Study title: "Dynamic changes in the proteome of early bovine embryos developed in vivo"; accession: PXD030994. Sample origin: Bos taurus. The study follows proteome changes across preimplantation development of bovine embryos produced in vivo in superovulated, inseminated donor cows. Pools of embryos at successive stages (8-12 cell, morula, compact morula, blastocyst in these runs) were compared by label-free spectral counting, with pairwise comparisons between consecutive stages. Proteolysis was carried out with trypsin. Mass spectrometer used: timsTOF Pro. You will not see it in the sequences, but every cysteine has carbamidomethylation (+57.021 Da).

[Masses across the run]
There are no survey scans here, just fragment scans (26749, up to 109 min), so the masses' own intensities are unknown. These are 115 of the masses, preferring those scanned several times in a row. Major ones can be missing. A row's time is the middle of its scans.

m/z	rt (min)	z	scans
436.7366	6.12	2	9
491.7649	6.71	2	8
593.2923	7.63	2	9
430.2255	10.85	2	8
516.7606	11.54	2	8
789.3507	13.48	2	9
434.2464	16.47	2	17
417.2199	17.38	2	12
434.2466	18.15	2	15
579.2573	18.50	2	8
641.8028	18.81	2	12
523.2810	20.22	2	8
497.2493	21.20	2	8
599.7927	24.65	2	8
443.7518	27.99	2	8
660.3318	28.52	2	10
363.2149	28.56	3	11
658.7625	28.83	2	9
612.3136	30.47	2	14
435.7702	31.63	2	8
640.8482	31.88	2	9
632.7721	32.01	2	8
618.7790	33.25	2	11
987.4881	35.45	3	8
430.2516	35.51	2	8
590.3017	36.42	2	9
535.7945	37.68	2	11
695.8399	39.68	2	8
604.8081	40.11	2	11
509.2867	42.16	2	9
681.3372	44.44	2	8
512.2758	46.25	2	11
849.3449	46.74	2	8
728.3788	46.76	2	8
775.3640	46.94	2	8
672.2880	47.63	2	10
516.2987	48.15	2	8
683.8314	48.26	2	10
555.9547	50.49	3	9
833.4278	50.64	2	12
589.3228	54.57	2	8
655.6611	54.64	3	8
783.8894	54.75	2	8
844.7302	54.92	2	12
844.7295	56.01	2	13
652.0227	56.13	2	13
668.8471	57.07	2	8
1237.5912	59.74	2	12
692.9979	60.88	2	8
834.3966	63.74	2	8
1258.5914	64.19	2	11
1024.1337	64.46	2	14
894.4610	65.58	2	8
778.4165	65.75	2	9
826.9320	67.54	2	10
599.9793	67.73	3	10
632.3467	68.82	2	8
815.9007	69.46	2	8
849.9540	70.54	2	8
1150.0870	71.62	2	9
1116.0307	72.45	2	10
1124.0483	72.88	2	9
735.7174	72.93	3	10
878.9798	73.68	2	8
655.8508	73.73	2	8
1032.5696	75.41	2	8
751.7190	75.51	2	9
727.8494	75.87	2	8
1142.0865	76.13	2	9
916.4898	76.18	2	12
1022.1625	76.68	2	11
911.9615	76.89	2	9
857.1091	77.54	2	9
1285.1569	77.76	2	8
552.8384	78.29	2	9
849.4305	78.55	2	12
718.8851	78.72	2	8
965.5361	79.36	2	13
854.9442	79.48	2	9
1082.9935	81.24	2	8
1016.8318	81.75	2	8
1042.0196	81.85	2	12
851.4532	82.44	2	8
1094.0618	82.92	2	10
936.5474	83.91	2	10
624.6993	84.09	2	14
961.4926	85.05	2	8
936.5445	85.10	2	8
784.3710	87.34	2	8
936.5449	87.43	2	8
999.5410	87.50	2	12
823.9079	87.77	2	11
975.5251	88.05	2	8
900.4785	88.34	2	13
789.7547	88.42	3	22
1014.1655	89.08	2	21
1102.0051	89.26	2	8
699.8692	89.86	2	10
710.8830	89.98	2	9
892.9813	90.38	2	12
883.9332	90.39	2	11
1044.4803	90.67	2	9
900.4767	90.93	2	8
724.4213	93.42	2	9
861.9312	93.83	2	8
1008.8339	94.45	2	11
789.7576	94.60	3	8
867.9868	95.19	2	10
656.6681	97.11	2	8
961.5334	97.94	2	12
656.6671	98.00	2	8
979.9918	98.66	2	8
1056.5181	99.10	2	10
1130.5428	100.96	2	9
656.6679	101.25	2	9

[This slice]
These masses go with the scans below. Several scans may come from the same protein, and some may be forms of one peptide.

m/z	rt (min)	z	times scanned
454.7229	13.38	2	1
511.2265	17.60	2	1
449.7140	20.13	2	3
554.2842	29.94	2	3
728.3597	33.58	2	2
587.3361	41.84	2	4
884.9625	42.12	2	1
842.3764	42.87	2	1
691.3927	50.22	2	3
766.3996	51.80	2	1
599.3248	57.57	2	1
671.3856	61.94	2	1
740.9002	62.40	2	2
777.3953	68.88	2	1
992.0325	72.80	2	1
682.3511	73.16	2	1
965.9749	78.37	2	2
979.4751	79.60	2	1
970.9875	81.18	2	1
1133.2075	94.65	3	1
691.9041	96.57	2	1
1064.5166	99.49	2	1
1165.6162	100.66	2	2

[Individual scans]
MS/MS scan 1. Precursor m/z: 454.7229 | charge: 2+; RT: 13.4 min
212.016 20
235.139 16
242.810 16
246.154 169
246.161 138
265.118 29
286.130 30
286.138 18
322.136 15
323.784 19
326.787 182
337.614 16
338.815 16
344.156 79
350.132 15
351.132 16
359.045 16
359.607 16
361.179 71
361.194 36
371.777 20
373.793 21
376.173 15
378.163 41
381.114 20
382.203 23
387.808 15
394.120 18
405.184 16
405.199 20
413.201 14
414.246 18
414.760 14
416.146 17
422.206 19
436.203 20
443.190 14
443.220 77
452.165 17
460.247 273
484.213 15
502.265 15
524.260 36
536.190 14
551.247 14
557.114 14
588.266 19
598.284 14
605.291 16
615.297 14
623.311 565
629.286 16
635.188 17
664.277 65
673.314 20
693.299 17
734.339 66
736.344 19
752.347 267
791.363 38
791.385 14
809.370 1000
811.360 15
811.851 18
Call: VGEYVDAR, near certain, 99%
Protein: E3 ubiquitin-protein ligase UHRF1 (UHRF1, A7E320)
Ions assigned: y2 246.154, b3 286.138, y3-17 344.156, internal-GEY 350.132, y3 361.179, internal-YVD 378.163, y7^2 405.184, y4-17 443.220, y4 460.247, y5-18 605.291, y5 623.311, b7 734.339, y6 752.347, y7-18 791.363, y7 809.370

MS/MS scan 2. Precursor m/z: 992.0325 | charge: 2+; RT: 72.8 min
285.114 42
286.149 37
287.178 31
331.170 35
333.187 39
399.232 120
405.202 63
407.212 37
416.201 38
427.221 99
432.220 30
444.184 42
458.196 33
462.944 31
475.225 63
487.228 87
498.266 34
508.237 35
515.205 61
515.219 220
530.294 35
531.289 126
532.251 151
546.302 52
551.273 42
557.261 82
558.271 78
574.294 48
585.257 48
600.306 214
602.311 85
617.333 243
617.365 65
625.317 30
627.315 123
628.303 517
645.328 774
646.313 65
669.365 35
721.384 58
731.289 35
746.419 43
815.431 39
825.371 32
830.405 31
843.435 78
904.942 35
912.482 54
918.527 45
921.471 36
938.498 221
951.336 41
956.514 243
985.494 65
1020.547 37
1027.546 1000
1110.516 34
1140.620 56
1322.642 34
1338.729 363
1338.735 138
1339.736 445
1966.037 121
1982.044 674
Call: FAAANGIPTIPGQQLVTER, very likely, 90%
Protein: Isoaspartyl peptidase/L-asparaginase (ASRGL1, Q32LE5)
Ions assigned: y2-18 286.149, y3 405.202, b5-17 458.196, b5 475.225, b6-17 515.219, b6 532.251, a7 617.333, y5 617.365, b7-18 627.315, b7-17 628.303, b7 645.328, y14-17^2 746.419, a9 815.431, b9 843.435, y8-18 912.482, b10-18 938.498, b10 956.514, y9 1027.546, y10 1140.620, y12 1338.735

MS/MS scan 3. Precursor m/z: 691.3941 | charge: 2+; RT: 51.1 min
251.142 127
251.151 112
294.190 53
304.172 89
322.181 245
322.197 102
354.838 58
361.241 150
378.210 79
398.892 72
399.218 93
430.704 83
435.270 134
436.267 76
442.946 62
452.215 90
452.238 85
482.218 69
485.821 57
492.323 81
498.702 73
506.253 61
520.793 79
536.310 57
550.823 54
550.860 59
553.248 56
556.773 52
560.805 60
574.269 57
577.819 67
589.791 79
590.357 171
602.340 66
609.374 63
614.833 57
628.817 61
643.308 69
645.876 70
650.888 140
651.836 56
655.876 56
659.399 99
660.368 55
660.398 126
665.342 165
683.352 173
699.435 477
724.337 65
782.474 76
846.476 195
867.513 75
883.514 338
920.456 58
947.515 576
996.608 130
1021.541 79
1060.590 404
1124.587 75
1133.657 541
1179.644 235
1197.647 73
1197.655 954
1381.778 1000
Call: AIHLTM(+15.99)PQLTLK, near certain, 99%
Protein: Angiotensinogen (AGT, P01017)
Ions assigned: a3 294.190, b3-18 304.172, b3 322.181, y3 361.241, b4 435.270, b5 536.310, y11^2 655.876, b6-18 665.342, b6 683.352, y6 699.435, y7-64 782.474, y7 846.476, y8-64 883.514, y8 947.515, b9 1021.541, y9 1060.590, y10-64 1133.657, y10-18 1179.644, y10 1197.655, prec 1381.778

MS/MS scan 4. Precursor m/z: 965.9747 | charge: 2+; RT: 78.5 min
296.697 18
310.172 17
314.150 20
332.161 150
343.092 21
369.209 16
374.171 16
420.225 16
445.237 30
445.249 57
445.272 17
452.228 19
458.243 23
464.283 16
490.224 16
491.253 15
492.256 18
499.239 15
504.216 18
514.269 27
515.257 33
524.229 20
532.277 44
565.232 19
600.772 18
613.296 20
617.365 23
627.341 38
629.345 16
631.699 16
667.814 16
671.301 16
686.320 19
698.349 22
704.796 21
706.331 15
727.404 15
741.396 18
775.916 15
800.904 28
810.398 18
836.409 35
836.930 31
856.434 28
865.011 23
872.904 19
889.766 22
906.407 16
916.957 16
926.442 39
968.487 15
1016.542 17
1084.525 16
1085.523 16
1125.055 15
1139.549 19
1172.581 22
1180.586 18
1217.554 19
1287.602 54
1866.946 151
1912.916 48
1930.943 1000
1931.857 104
Call: M(+15.99)IALSIDSVEDHLAWSK, very likely, 90%
Protein: Peroxiredoxin-6 (PRDX6, O77834)
Ions assigned: b3-18 314.150, b3 332.161, y3 420.225, b4 445.249, y4 491.253, b5-18 514.269, b5 532.277, b6-18 627.341, y6 741.396, y7 856.434, y9 1084.525, y9 13C 1085.523, prec 1930.943

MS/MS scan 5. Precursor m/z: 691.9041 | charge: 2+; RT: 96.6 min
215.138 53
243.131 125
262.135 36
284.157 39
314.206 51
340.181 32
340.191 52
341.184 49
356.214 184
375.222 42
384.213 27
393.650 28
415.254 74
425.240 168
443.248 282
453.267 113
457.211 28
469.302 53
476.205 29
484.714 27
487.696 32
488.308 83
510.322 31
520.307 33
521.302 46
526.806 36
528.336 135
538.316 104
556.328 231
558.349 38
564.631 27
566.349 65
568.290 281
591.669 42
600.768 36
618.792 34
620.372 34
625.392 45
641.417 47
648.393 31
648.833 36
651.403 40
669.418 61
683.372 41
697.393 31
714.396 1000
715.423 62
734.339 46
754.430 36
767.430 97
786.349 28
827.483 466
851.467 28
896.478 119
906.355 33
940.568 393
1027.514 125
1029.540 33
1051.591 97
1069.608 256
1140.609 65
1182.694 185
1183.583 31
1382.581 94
Call: SLLELIPELIDK, near certain, 99%
Protein: Leucine-rich PPR motif-containing protein, mitochondrial (LRPPRC, A0AAA9SR44)
Ions assigned: y2 262.135, b3 314.206, y3 375.222, a4 415.254, b4-18 425.240, b4 443.248, internal-ELIP 453.267, internal-LLEL 469.302, y4 488.308, a5 528.336, b5-18 538.316, b5 556.328, a6 641.417, y11^2 648.393, b6-18 651.403, b6 669.418, y6 714.396, y7 827.483, y8 940.568, y9-18 1051.591, y9 1069.608, y10 1182.694
Probable co-eluting peptide: LEIMEFVNFLK (2+, m/z 691.87): b2 243.131, b3 356.214, y4 521.302, y5 620.372, y7 896.478, y9 1140.609

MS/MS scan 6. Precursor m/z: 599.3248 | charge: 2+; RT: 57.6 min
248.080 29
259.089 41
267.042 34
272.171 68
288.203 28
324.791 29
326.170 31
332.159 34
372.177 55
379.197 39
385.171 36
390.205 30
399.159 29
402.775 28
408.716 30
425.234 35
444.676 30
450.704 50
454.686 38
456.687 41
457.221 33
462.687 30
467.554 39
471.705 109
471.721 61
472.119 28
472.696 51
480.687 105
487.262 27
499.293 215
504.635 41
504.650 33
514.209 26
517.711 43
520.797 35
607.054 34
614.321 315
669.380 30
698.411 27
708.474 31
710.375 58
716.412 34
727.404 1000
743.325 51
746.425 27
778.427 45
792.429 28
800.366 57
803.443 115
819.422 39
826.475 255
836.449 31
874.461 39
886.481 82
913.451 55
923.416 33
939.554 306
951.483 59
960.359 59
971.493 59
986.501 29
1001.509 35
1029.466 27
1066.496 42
Call: EELVLDNIPR, near certain, 99%
Protein: WASH complex subunit 5 (WASHC5, A0A3Q1MD22)
Ions assigned: b2 259.089, y2 272.171, b3 372.177, y4 499.293, y5 614.321, y6-17 710.375, y6 727.404, y7 826.475, y8 939.554

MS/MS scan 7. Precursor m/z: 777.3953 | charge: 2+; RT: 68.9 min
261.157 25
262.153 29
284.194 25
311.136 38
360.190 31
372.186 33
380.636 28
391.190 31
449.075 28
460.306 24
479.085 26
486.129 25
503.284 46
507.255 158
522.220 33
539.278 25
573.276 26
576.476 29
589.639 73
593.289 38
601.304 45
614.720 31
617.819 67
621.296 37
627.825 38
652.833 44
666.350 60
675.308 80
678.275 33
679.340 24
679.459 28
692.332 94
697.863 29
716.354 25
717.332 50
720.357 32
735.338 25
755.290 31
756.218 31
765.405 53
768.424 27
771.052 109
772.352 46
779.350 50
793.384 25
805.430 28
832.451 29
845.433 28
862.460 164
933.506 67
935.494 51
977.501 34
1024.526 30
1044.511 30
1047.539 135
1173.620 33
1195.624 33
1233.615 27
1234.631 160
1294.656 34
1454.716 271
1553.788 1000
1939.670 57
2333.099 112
Call: VPYFNAPVYLENK, near certain, 99%
Protein: H/ACA ribonucleoprotein complex subunit (NOLA1, Q58DP8)
Ions assigned: y2 261.157, b3 360.190, y3-18 372.186, y4 503.284, b4 507.255, b5 621.296, y5 666.350, b6-17 675.308, y11^2 679.340, b6 692.332, internal-PVYLEN 716.354, y6 765.405, b7-17 772.352, y7-17 845.433, y7 862.460, y8 933.506, y9 1047.539, y12 1454.716, prec 1553.788

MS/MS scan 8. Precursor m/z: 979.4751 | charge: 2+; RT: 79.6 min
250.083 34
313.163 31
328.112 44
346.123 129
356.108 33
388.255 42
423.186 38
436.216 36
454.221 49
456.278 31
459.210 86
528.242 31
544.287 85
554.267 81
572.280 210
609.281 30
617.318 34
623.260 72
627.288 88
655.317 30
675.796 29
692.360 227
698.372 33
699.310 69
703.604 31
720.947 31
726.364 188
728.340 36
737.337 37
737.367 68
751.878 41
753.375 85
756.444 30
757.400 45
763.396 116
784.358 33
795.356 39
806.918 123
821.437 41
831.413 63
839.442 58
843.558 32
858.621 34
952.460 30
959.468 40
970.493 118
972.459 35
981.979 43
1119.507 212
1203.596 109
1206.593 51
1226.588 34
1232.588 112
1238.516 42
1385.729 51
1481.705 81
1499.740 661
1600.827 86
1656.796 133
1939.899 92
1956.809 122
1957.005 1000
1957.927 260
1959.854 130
Call: DETLPAVICQDVDNLQK, near certain, 99%
Protein: Nucleoporin 58 (NUP58, A0AAA9SB14)
Ions assigned: b3-18 328.112, b3 346.123, y3 388.255, b4 459.210, b6-18 609.281, y5 617.318, b6 627.288, y6-18 698.372, b7 726.364, y14^2 806.918, b8-18 821.437, y7 831.413, b8 839.442, y8 959.468, y9 1119.507, y10 1232.588, y13 1499.740

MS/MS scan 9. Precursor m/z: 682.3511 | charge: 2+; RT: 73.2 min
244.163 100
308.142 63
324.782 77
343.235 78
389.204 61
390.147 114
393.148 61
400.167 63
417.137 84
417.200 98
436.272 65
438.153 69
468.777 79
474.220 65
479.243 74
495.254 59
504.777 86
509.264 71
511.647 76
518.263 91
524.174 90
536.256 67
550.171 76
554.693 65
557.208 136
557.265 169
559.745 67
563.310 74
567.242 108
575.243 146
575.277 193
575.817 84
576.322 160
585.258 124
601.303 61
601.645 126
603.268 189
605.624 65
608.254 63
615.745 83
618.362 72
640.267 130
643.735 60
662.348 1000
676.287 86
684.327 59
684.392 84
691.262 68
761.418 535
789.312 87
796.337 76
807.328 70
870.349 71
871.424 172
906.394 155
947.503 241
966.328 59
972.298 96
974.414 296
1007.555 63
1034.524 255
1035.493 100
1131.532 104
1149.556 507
Call: TIDSWVSTMVPK, very likely, 90%
Protein: Glia-derived nexin (SERPINE2, A0AAA9S3N0)
Ions assigned: y2 244.163, y3 343.235, b4 417.200, y9-17^2 509.264, y10^2 575.277, b5-18 585.258, b5 603.268, y6 662.348, b6-18 684.327, y7 761.418, y8 947.503, y9 1034.524, y10-18 1131.532, y10 1149.556

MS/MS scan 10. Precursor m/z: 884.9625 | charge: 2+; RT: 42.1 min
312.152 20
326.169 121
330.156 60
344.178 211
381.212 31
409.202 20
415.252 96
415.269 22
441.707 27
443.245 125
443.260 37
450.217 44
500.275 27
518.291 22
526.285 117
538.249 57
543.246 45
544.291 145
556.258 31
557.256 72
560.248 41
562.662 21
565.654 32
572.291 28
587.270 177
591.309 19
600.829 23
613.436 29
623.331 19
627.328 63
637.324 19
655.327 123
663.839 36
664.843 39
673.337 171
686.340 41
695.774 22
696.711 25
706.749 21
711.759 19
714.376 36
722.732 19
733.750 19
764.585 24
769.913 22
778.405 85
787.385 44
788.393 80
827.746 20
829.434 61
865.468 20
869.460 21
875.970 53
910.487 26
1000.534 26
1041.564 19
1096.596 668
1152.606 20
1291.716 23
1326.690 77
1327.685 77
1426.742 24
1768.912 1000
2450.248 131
Call: LTEVTEPVLTVHSESK, near certain, 99%
Protein: Pinin (PNN, Q3SYT5)
Ions assigned: b3-18 326.169, b3 344.178, a4 415.252, b4 443.245, y4 450.217, y9^2 500.275, b5-18 526.285, b5 544.291, y5 587.270, b6-18 655.327, y12^2 663.839, b6 673.337, y6 686.340, y7 787.385, b8 869.460, prec-18^2 875.970, y10 1096.596, y12 1326.690, y12 13C 1327.685, prec 1768.912

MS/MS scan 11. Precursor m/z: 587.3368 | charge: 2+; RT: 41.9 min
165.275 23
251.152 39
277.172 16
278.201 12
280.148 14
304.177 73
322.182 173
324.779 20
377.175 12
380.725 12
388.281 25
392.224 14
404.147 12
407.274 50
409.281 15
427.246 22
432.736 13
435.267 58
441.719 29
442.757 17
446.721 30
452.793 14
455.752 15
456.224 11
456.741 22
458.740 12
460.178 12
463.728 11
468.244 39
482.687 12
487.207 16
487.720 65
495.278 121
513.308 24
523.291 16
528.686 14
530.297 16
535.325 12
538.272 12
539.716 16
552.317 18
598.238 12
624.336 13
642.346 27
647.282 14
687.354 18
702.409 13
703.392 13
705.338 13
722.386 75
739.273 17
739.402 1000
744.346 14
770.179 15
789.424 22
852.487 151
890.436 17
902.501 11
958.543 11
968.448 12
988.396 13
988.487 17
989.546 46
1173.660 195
Call: ALHIPEQLPR, near certain, 99%
Protein: Lysosomal protective protein (CTSA, Q3MI05)
Ions assigned: b3-18 304.177, b3 322.182, a4 407.274, b4 435.267, b8-18^2 442.757, internal-IPEQ 468.244, y8^2 495.278, y4 513.308, y5-18 624.336, y5 642.346, y6-17 722.386, y6 739.402, b7 789.424, y7 852.487, b8 902.501, y8 989.546, prec 1173.660

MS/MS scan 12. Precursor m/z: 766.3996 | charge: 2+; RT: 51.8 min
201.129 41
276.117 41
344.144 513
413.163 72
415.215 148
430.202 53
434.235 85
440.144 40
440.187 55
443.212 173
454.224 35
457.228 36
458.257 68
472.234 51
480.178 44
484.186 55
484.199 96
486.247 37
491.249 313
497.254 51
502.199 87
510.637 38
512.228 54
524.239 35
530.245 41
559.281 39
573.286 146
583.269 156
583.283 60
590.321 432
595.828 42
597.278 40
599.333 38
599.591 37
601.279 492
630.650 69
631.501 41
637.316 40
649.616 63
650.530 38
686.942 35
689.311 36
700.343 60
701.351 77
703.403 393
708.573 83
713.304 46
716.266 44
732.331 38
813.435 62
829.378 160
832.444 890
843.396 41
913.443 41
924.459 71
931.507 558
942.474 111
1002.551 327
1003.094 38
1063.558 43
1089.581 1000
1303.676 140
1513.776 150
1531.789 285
Call: VEDVSAVEIVGGTTR, near certain, 99%
Protein: Heat shock protein 105 kDa (HSPH1, Q0IIM3)
Ions assigned: b3 344.144, a4 415.215, y4 434.235, b4 443.212, y5 491.249, b5-18 512.228, b5 530.245, y6-17 573.286, b6-18 583.269, y6 590.321, b6 601.279, b7 700.343, y7 703.403, b8 829.378, y8 832.444, b9-18 924.459, y9 931.507, b9 942.474, y10 1002.551, y11 1089.581, y13 1303.676, prec 1531.789

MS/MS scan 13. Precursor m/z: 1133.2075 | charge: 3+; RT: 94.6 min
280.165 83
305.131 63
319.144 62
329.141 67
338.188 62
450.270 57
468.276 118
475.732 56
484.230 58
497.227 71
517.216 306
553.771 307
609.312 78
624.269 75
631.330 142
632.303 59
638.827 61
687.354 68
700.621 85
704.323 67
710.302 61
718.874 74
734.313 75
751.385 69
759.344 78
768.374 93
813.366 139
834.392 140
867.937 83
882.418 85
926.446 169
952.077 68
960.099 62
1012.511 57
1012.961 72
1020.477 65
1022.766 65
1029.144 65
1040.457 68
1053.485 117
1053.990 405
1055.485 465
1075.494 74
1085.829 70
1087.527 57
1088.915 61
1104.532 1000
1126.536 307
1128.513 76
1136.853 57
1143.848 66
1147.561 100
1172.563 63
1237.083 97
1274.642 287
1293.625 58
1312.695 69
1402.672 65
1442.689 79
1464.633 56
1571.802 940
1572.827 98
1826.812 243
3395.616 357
Call: TQEASPQALEAFQDFYPTVGLPADM(+15.99)VAM(+15.99)LPK, very likely, 90%
Protein: Lipocalin 15 (LCN15, A0AAA9T3V5)
Ions assigned: internal-QEA 329.141, internal-PTVGL 468.276, b5 517.216, y11^2 609.312, y13^2 687.354, b8 813.366, y16^2 867.937, b9 926.446, y19-18^2 1053.990, b10 1055.485, y10-17 1087.527, y10 1104.532, b11 1126.536, y12 1274.642, y15 1571.802, b16 1826.812

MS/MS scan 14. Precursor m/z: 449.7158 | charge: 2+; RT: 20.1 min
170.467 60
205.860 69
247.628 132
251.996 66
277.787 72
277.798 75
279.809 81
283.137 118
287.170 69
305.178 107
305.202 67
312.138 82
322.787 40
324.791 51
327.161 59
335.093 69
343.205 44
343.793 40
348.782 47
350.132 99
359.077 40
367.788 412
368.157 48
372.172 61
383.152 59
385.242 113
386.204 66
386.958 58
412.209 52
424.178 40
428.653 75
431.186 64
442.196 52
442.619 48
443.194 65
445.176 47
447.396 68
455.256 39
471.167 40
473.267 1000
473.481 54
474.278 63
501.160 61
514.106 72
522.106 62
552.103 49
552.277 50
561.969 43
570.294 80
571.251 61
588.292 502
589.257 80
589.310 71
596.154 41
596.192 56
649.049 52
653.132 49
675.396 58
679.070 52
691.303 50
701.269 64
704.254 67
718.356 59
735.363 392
Call: YFDPATGK, near certain, 99%
Protein: Elongation factor 2 (EEF2, Q3SYU2)
Ions assigned: y3-18 287.170, y3 305.178, y5-18 455.256, y5 473.267, y6-18 570.294, y6 588.292, y7 735.363

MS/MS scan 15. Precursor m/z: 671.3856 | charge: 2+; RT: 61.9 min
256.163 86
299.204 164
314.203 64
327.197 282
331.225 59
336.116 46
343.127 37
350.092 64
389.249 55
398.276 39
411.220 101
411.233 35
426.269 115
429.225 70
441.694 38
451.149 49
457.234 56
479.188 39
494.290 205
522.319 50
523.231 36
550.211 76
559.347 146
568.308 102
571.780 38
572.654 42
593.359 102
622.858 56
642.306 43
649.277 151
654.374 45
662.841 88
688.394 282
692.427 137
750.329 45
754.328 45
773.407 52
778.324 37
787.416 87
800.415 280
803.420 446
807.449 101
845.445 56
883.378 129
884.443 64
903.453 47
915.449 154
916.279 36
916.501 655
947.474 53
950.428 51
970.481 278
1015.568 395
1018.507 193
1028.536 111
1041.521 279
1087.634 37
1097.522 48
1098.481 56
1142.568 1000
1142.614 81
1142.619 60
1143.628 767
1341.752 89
Call: VVGAVIDEGLITR, near certain, 99%
Protein: Chromosome 29 C11orf98 homolog (MGC134282, Q2TBU1)
Ions assigned: b3 256.163, a4 299.204, b4 327.197, y3 389.249, a5 398.276, b5 426.269, y5 559.347, b7 654.374, y6 688.394, y7 803.420, y8 916.501, y9 1015.568, y11 1143.628

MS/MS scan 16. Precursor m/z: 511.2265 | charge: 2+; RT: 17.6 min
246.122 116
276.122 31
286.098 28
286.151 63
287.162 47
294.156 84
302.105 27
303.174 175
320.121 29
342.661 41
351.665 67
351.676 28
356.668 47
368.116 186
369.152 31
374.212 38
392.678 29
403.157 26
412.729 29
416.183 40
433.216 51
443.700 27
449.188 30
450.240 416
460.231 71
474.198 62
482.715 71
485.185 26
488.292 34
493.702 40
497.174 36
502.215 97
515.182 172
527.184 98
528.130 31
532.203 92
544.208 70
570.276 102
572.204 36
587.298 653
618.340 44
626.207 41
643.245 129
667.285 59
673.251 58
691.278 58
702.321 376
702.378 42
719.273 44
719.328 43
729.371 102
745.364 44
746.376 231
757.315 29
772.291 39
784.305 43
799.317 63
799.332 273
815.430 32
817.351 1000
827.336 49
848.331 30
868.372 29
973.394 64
Call: GFDDHFQR, near certain, 99%
Protein: Glypican-1 (GPC1, G3X745)
Ions assigned: y2-17 286.151, y4^2 294.156, y2 303.174, b3 320.121, y5-18^2 342.661, y5^2 351.665, internal-DDH 368.116, y3-17 433.216, y3 450.240, y7-17^2 474.198, y7^2 482.715, prec-18^2 502.215, internal-FDDH 515.182, a5 544.208, y4-17 570.276, b5 572.204, y4 587.298, a6 691.278, y5 702.321, b6 719.273, y6-18 799.332, y6 817.351

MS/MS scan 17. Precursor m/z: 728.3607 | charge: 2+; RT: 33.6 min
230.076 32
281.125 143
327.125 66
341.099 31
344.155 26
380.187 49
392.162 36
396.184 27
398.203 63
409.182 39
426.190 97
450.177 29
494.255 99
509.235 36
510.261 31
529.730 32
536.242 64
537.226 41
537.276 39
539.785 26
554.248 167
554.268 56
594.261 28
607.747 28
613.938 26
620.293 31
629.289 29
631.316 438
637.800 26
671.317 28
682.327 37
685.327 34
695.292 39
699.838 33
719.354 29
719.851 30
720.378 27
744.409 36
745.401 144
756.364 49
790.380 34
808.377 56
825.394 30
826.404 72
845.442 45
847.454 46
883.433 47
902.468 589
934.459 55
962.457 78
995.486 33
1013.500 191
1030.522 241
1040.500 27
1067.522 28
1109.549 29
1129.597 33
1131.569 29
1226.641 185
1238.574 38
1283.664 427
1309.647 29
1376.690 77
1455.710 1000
Call: GDGPVQGTIHFEAK, near certain, 99%
Protein: Superoxide dismutase [Cu-Zn] (SOD1, P00442)
Ions assigned: b3 230.076, b4 327.125, a5 398.203, b5 426.190, y4 494.255, b6-18 536.242, b6-17 537.226, b6 554.248, b7-17 594.261, y5 631.316, b8-17 695.292, y13^2 699.838, prec-18^2 719.354, prec-17^2 719.851, y6 744.409, b9-17 808.377, b9 825.394, y7 845.442, y8 902.468, a10 934.459, b10 962.457, y9-17 1013.500, y9 1030.522, b11 1109.549, y10 1129.597, y11 1226.641, b12 1238.574, y12 1283.664, prec 1455.710

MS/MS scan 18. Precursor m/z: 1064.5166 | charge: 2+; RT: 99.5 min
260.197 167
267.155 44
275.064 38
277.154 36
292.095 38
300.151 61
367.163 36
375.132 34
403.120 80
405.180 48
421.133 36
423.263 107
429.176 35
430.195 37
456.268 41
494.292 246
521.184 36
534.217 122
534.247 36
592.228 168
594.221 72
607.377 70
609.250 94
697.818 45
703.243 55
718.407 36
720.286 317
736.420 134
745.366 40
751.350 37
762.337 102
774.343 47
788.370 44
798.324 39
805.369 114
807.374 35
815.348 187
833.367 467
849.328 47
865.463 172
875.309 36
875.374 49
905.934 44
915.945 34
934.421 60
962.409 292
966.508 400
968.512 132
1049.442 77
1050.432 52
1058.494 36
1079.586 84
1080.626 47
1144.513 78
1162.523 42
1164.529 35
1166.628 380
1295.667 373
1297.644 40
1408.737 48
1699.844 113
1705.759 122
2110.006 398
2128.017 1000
Call: SDLEM(+15.99)QIESLTEELAYLK, near certain, 99%
Protein: Keratin 24 (KRT24, F1MFW9) (or a close relative)
Ions assigned: y2 260.197, internal-YL 277.154, y3 423.263, y4 494.292, b5 592.228, y5 607.377, y6-18 718.407, b6 720.286, y6 736.420, a7 805.369, b7-18 815.348, b7 833.367, y7 865.463, b8 962.409, y8 966.508, b9 1049.442, y9 1079.586, b10-18 1144.513, b10 1162.523, y10 1166.628, y11 1295.667, y12 1408.737, b15 1705.759, prec 2128.017

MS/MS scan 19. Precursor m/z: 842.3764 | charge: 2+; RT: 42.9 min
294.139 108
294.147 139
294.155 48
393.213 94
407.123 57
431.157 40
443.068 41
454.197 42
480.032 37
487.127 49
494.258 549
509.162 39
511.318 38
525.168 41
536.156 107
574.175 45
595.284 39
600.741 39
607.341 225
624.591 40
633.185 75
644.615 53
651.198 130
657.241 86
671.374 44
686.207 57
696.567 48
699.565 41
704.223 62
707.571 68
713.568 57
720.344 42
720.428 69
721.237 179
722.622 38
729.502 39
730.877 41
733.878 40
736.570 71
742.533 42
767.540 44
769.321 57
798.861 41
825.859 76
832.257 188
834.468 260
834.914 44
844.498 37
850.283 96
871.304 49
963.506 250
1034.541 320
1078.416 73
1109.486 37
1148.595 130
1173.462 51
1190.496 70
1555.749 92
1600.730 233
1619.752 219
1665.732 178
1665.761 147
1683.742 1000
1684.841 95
Call: SGDM(+15.99)ENAENILTVM(+15.99)K, near certain, 99%
Protein: Leucine-rich PPR motif-containing protein, mitochondrial (LRPPRC, A0AAA9SR44)
Ions assigned: y2 294.147, y3 393.213, b4 407.123, y4 494.258, b5 536.156, y5 607.341, b6-17 633.185, b7-64 657.241, b7-17 704.223, y6 720.428, b7 721.237, y14^2 798.861, b8-18 832.257, y7 834.468, b8 850.283, y8 963.506, y9 1034.541, y10 1148.595, b11-17 1173.462, b11 1190.496, prec 1683.742

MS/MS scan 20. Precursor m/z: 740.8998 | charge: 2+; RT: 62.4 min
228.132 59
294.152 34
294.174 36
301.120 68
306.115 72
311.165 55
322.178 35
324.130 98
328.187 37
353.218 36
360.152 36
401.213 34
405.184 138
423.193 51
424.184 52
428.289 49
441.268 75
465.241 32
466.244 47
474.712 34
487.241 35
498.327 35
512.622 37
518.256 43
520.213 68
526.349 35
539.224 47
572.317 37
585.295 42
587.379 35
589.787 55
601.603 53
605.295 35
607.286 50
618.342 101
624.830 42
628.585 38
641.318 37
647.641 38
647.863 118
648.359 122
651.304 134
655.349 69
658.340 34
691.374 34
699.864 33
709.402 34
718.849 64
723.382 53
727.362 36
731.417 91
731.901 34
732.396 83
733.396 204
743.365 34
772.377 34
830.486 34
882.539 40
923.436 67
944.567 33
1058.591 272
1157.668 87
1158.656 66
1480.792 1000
Call: EGHVDLVLLVDGSK, very likely, 90%
Protein: Matrilin-4 (MATN4, A0AAA9SCN4)
Ions assigned: internal-GHV 294.152, b3-18 306.115, b3 324.130, b4-18 405.184, b4 423.193, internal-DLVL 441.268, internal-HVDL 465.241, y5-18 487.241, b5-18 520.213, y6 618.342, y12^2 647.863, y12^2 13C 648.359, b6 651.304, y7 731.417, prec-18^2 731.901, prec-17^2 732.396, y8 830.486, y10 1058.591, y11 1157.668

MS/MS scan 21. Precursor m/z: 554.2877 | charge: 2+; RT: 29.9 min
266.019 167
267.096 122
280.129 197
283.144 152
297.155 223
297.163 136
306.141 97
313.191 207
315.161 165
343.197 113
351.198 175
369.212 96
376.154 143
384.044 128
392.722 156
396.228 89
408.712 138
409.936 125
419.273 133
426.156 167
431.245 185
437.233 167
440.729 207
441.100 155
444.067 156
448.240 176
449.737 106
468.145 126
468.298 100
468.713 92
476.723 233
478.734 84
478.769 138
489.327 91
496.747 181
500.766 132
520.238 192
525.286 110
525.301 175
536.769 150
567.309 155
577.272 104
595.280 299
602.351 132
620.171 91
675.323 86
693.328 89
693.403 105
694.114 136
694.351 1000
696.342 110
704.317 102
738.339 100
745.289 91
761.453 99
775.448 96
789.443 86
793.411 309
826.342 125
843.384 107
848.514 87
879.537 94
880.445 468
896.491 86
Call: LNSVVGEYAR, very likely, 90%
Protein: Isoamyl acetate-hydrolyzing esterase 1 homolog (IAH1, Q3SZ16)
Ions assigned: b3-18 297.155, b3 315.161, internal-SVVG 343.197, b4-18 396.228, y8^2 440.729, y4-18 520.238, y5-18 577.272, y5 595.280, y6 694.351, y7 793.411, y8 880.445

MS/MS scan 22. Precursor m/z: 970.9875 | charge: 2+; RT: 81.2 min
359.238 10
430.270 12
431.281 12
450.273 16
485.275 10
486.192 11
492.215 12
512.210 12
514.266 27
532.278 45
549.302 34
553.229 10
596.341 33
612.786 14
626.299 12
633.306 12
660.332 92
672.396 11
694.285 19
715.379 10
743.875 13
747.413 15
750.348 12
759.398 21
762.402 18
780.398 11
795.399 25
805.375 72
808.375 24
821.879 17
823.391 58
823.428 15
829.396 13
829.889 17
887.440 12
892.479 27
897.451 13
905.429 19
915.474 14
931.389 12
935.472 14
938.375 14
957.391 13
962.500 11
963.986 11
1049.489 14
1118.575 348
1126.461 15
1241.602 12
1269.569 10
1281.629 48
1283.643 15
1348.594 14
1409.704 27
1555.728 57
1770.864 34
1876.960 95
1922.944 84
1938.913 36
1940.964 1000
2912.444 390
Call: LGLTM(+15.99)QYPEGYLEALAR, near certain, 99%
Protein: E3 ubiquitin-protein ligase UHRF1 (UHRF1, A7E320)
Ions assigned: y3 359.238, y4 430.270, b5-18 514.266, b5 532.278, b6 660.332, y6 672.396, b7-64 759.398, a7 795.399, b7-18 805.375, b7 823.391, y14^2 829.396, y8 892.479, y16-18^2 905.429, b9 1049.489, y10 1118.575, b11 1269.569, y11 1281.629, y12 1409.704, y15 1770.864, prec 1940.964

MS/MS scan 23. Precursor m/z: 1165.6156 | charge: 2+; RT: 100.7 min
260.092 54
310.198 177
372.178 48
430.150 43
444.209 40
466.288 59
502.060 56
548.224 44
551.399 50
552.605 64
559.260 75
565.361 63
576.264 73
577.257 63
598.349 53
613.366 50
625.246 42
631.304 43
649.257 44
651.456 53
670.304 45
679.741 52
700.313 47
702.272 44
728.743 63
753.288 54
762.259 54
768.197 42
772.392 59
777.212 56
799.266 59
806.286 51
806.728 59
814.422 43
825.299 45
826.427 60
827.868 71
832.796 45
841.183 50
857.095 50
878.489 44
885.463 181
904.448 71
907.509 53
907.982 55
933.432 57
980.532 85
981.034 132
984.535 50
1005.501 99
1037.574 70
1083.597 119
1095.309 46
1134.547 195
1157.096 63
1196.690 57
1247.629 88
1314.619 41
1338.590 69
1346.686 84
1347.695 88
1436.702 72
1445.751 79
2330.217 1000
Call: EEIFGPVLVVLETDTLDEAIK, very likely, 90%
Protein: Methylmalonate-semialdehyde/malonate-semialdehyde dehydrogenase [acylating], mitochondrial (ALDH6A1, Q07536)
Ions assigned: b3 372.178, y10-17^2 559.260, b5 576.264, b7 772.392, b8 885.463, y8 904.448, b9 984.535, y9 1005.501, b10 1083.597, y10 1134.547, prec-17^2 1157.096, b11 1196.690, y11 1247.629, y12 1346.686, y12 13C 1347.695, y13 1445.751, prec 2330.217

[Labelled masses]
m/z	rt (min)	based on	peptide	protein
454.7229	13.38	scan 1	VGEYVDAR	UHRF1
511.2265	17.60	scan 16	GFDDHFQR	GPC1
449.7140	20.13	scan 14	YFDPATGK	EEF2
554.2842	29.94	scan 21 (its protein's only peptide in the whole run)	LNSVVGEYAR	IAH1 (rests on one peptide)
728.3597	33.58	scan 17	GDGPVQGTIHFEAK	SOD1
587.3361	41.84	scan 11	ALHIPEQLPR	CTSA
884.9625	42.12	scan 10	LTEVTEPVLTVHSESK	PNN
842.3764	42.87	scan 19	SGDM(+15.99)ENAENILTVM(+15.99)K	LRPPRC
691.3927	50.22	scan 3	AIHLTM(+15.99)PQLTLK	AGT
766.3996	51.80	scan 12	VEDVSAVEIVGGTTR	HSPH1
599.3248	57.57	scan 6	EELVLDNIPR	WASHC5
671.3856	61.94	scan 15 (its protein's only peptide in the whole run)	VVGAVIDEGLITR	Chromosome 29 C11orf98 homolog (Q2TBU1) (rests on one peptide)
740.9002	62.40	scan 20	EGHVDLVLLVDGSK	MATN4
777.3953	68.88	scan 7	VPYFNAPVYLENK	NOLA1
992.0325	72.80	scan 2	FAAANGIPTIPGQQLVTER	ASRGL1
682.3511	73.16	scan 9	TIDSWVSTMVPK	SERPINE2
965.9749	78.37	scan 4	M(+15.99)IALSIDSVEDHLAWSK	PRDX6
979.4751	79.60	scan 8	DETLPAVICQDVDNLQK	NUP58
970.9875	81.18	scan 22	LGLTM(+15.99)QYPEGYLEALAR	UHRF1
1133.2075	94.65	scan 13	TQEASPQALEAFQDFYPTVGLPADM(+15.99)VAM(+15.99)LPK	LCN15
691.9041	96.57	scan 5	SLLELIPELIDK	LRPPRC
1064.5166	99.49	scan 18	SDLEM(+15.99)QIESLTEELAYLK	KRT24 (or a close relative)
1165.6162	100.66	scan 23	EEIFGPVLVVLETDTLDEAIK	ALDH6A1

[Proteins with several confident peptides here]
- Scans 1 and 22: 2 peptides of E3 ubiquitin-protein ligase UHRF1 (UHRF1, A7E320). These scans cover residues 143-150 and 605-621 of its 786 residues.
- Scans 5 and 19: 2 peptides of Leucine-rich PPR motif-containing protein, mitochondrial (LRPPRC, A0AAA9SR44). These scans cover residues 246-260 and 1316-1327 of its 1404 residues.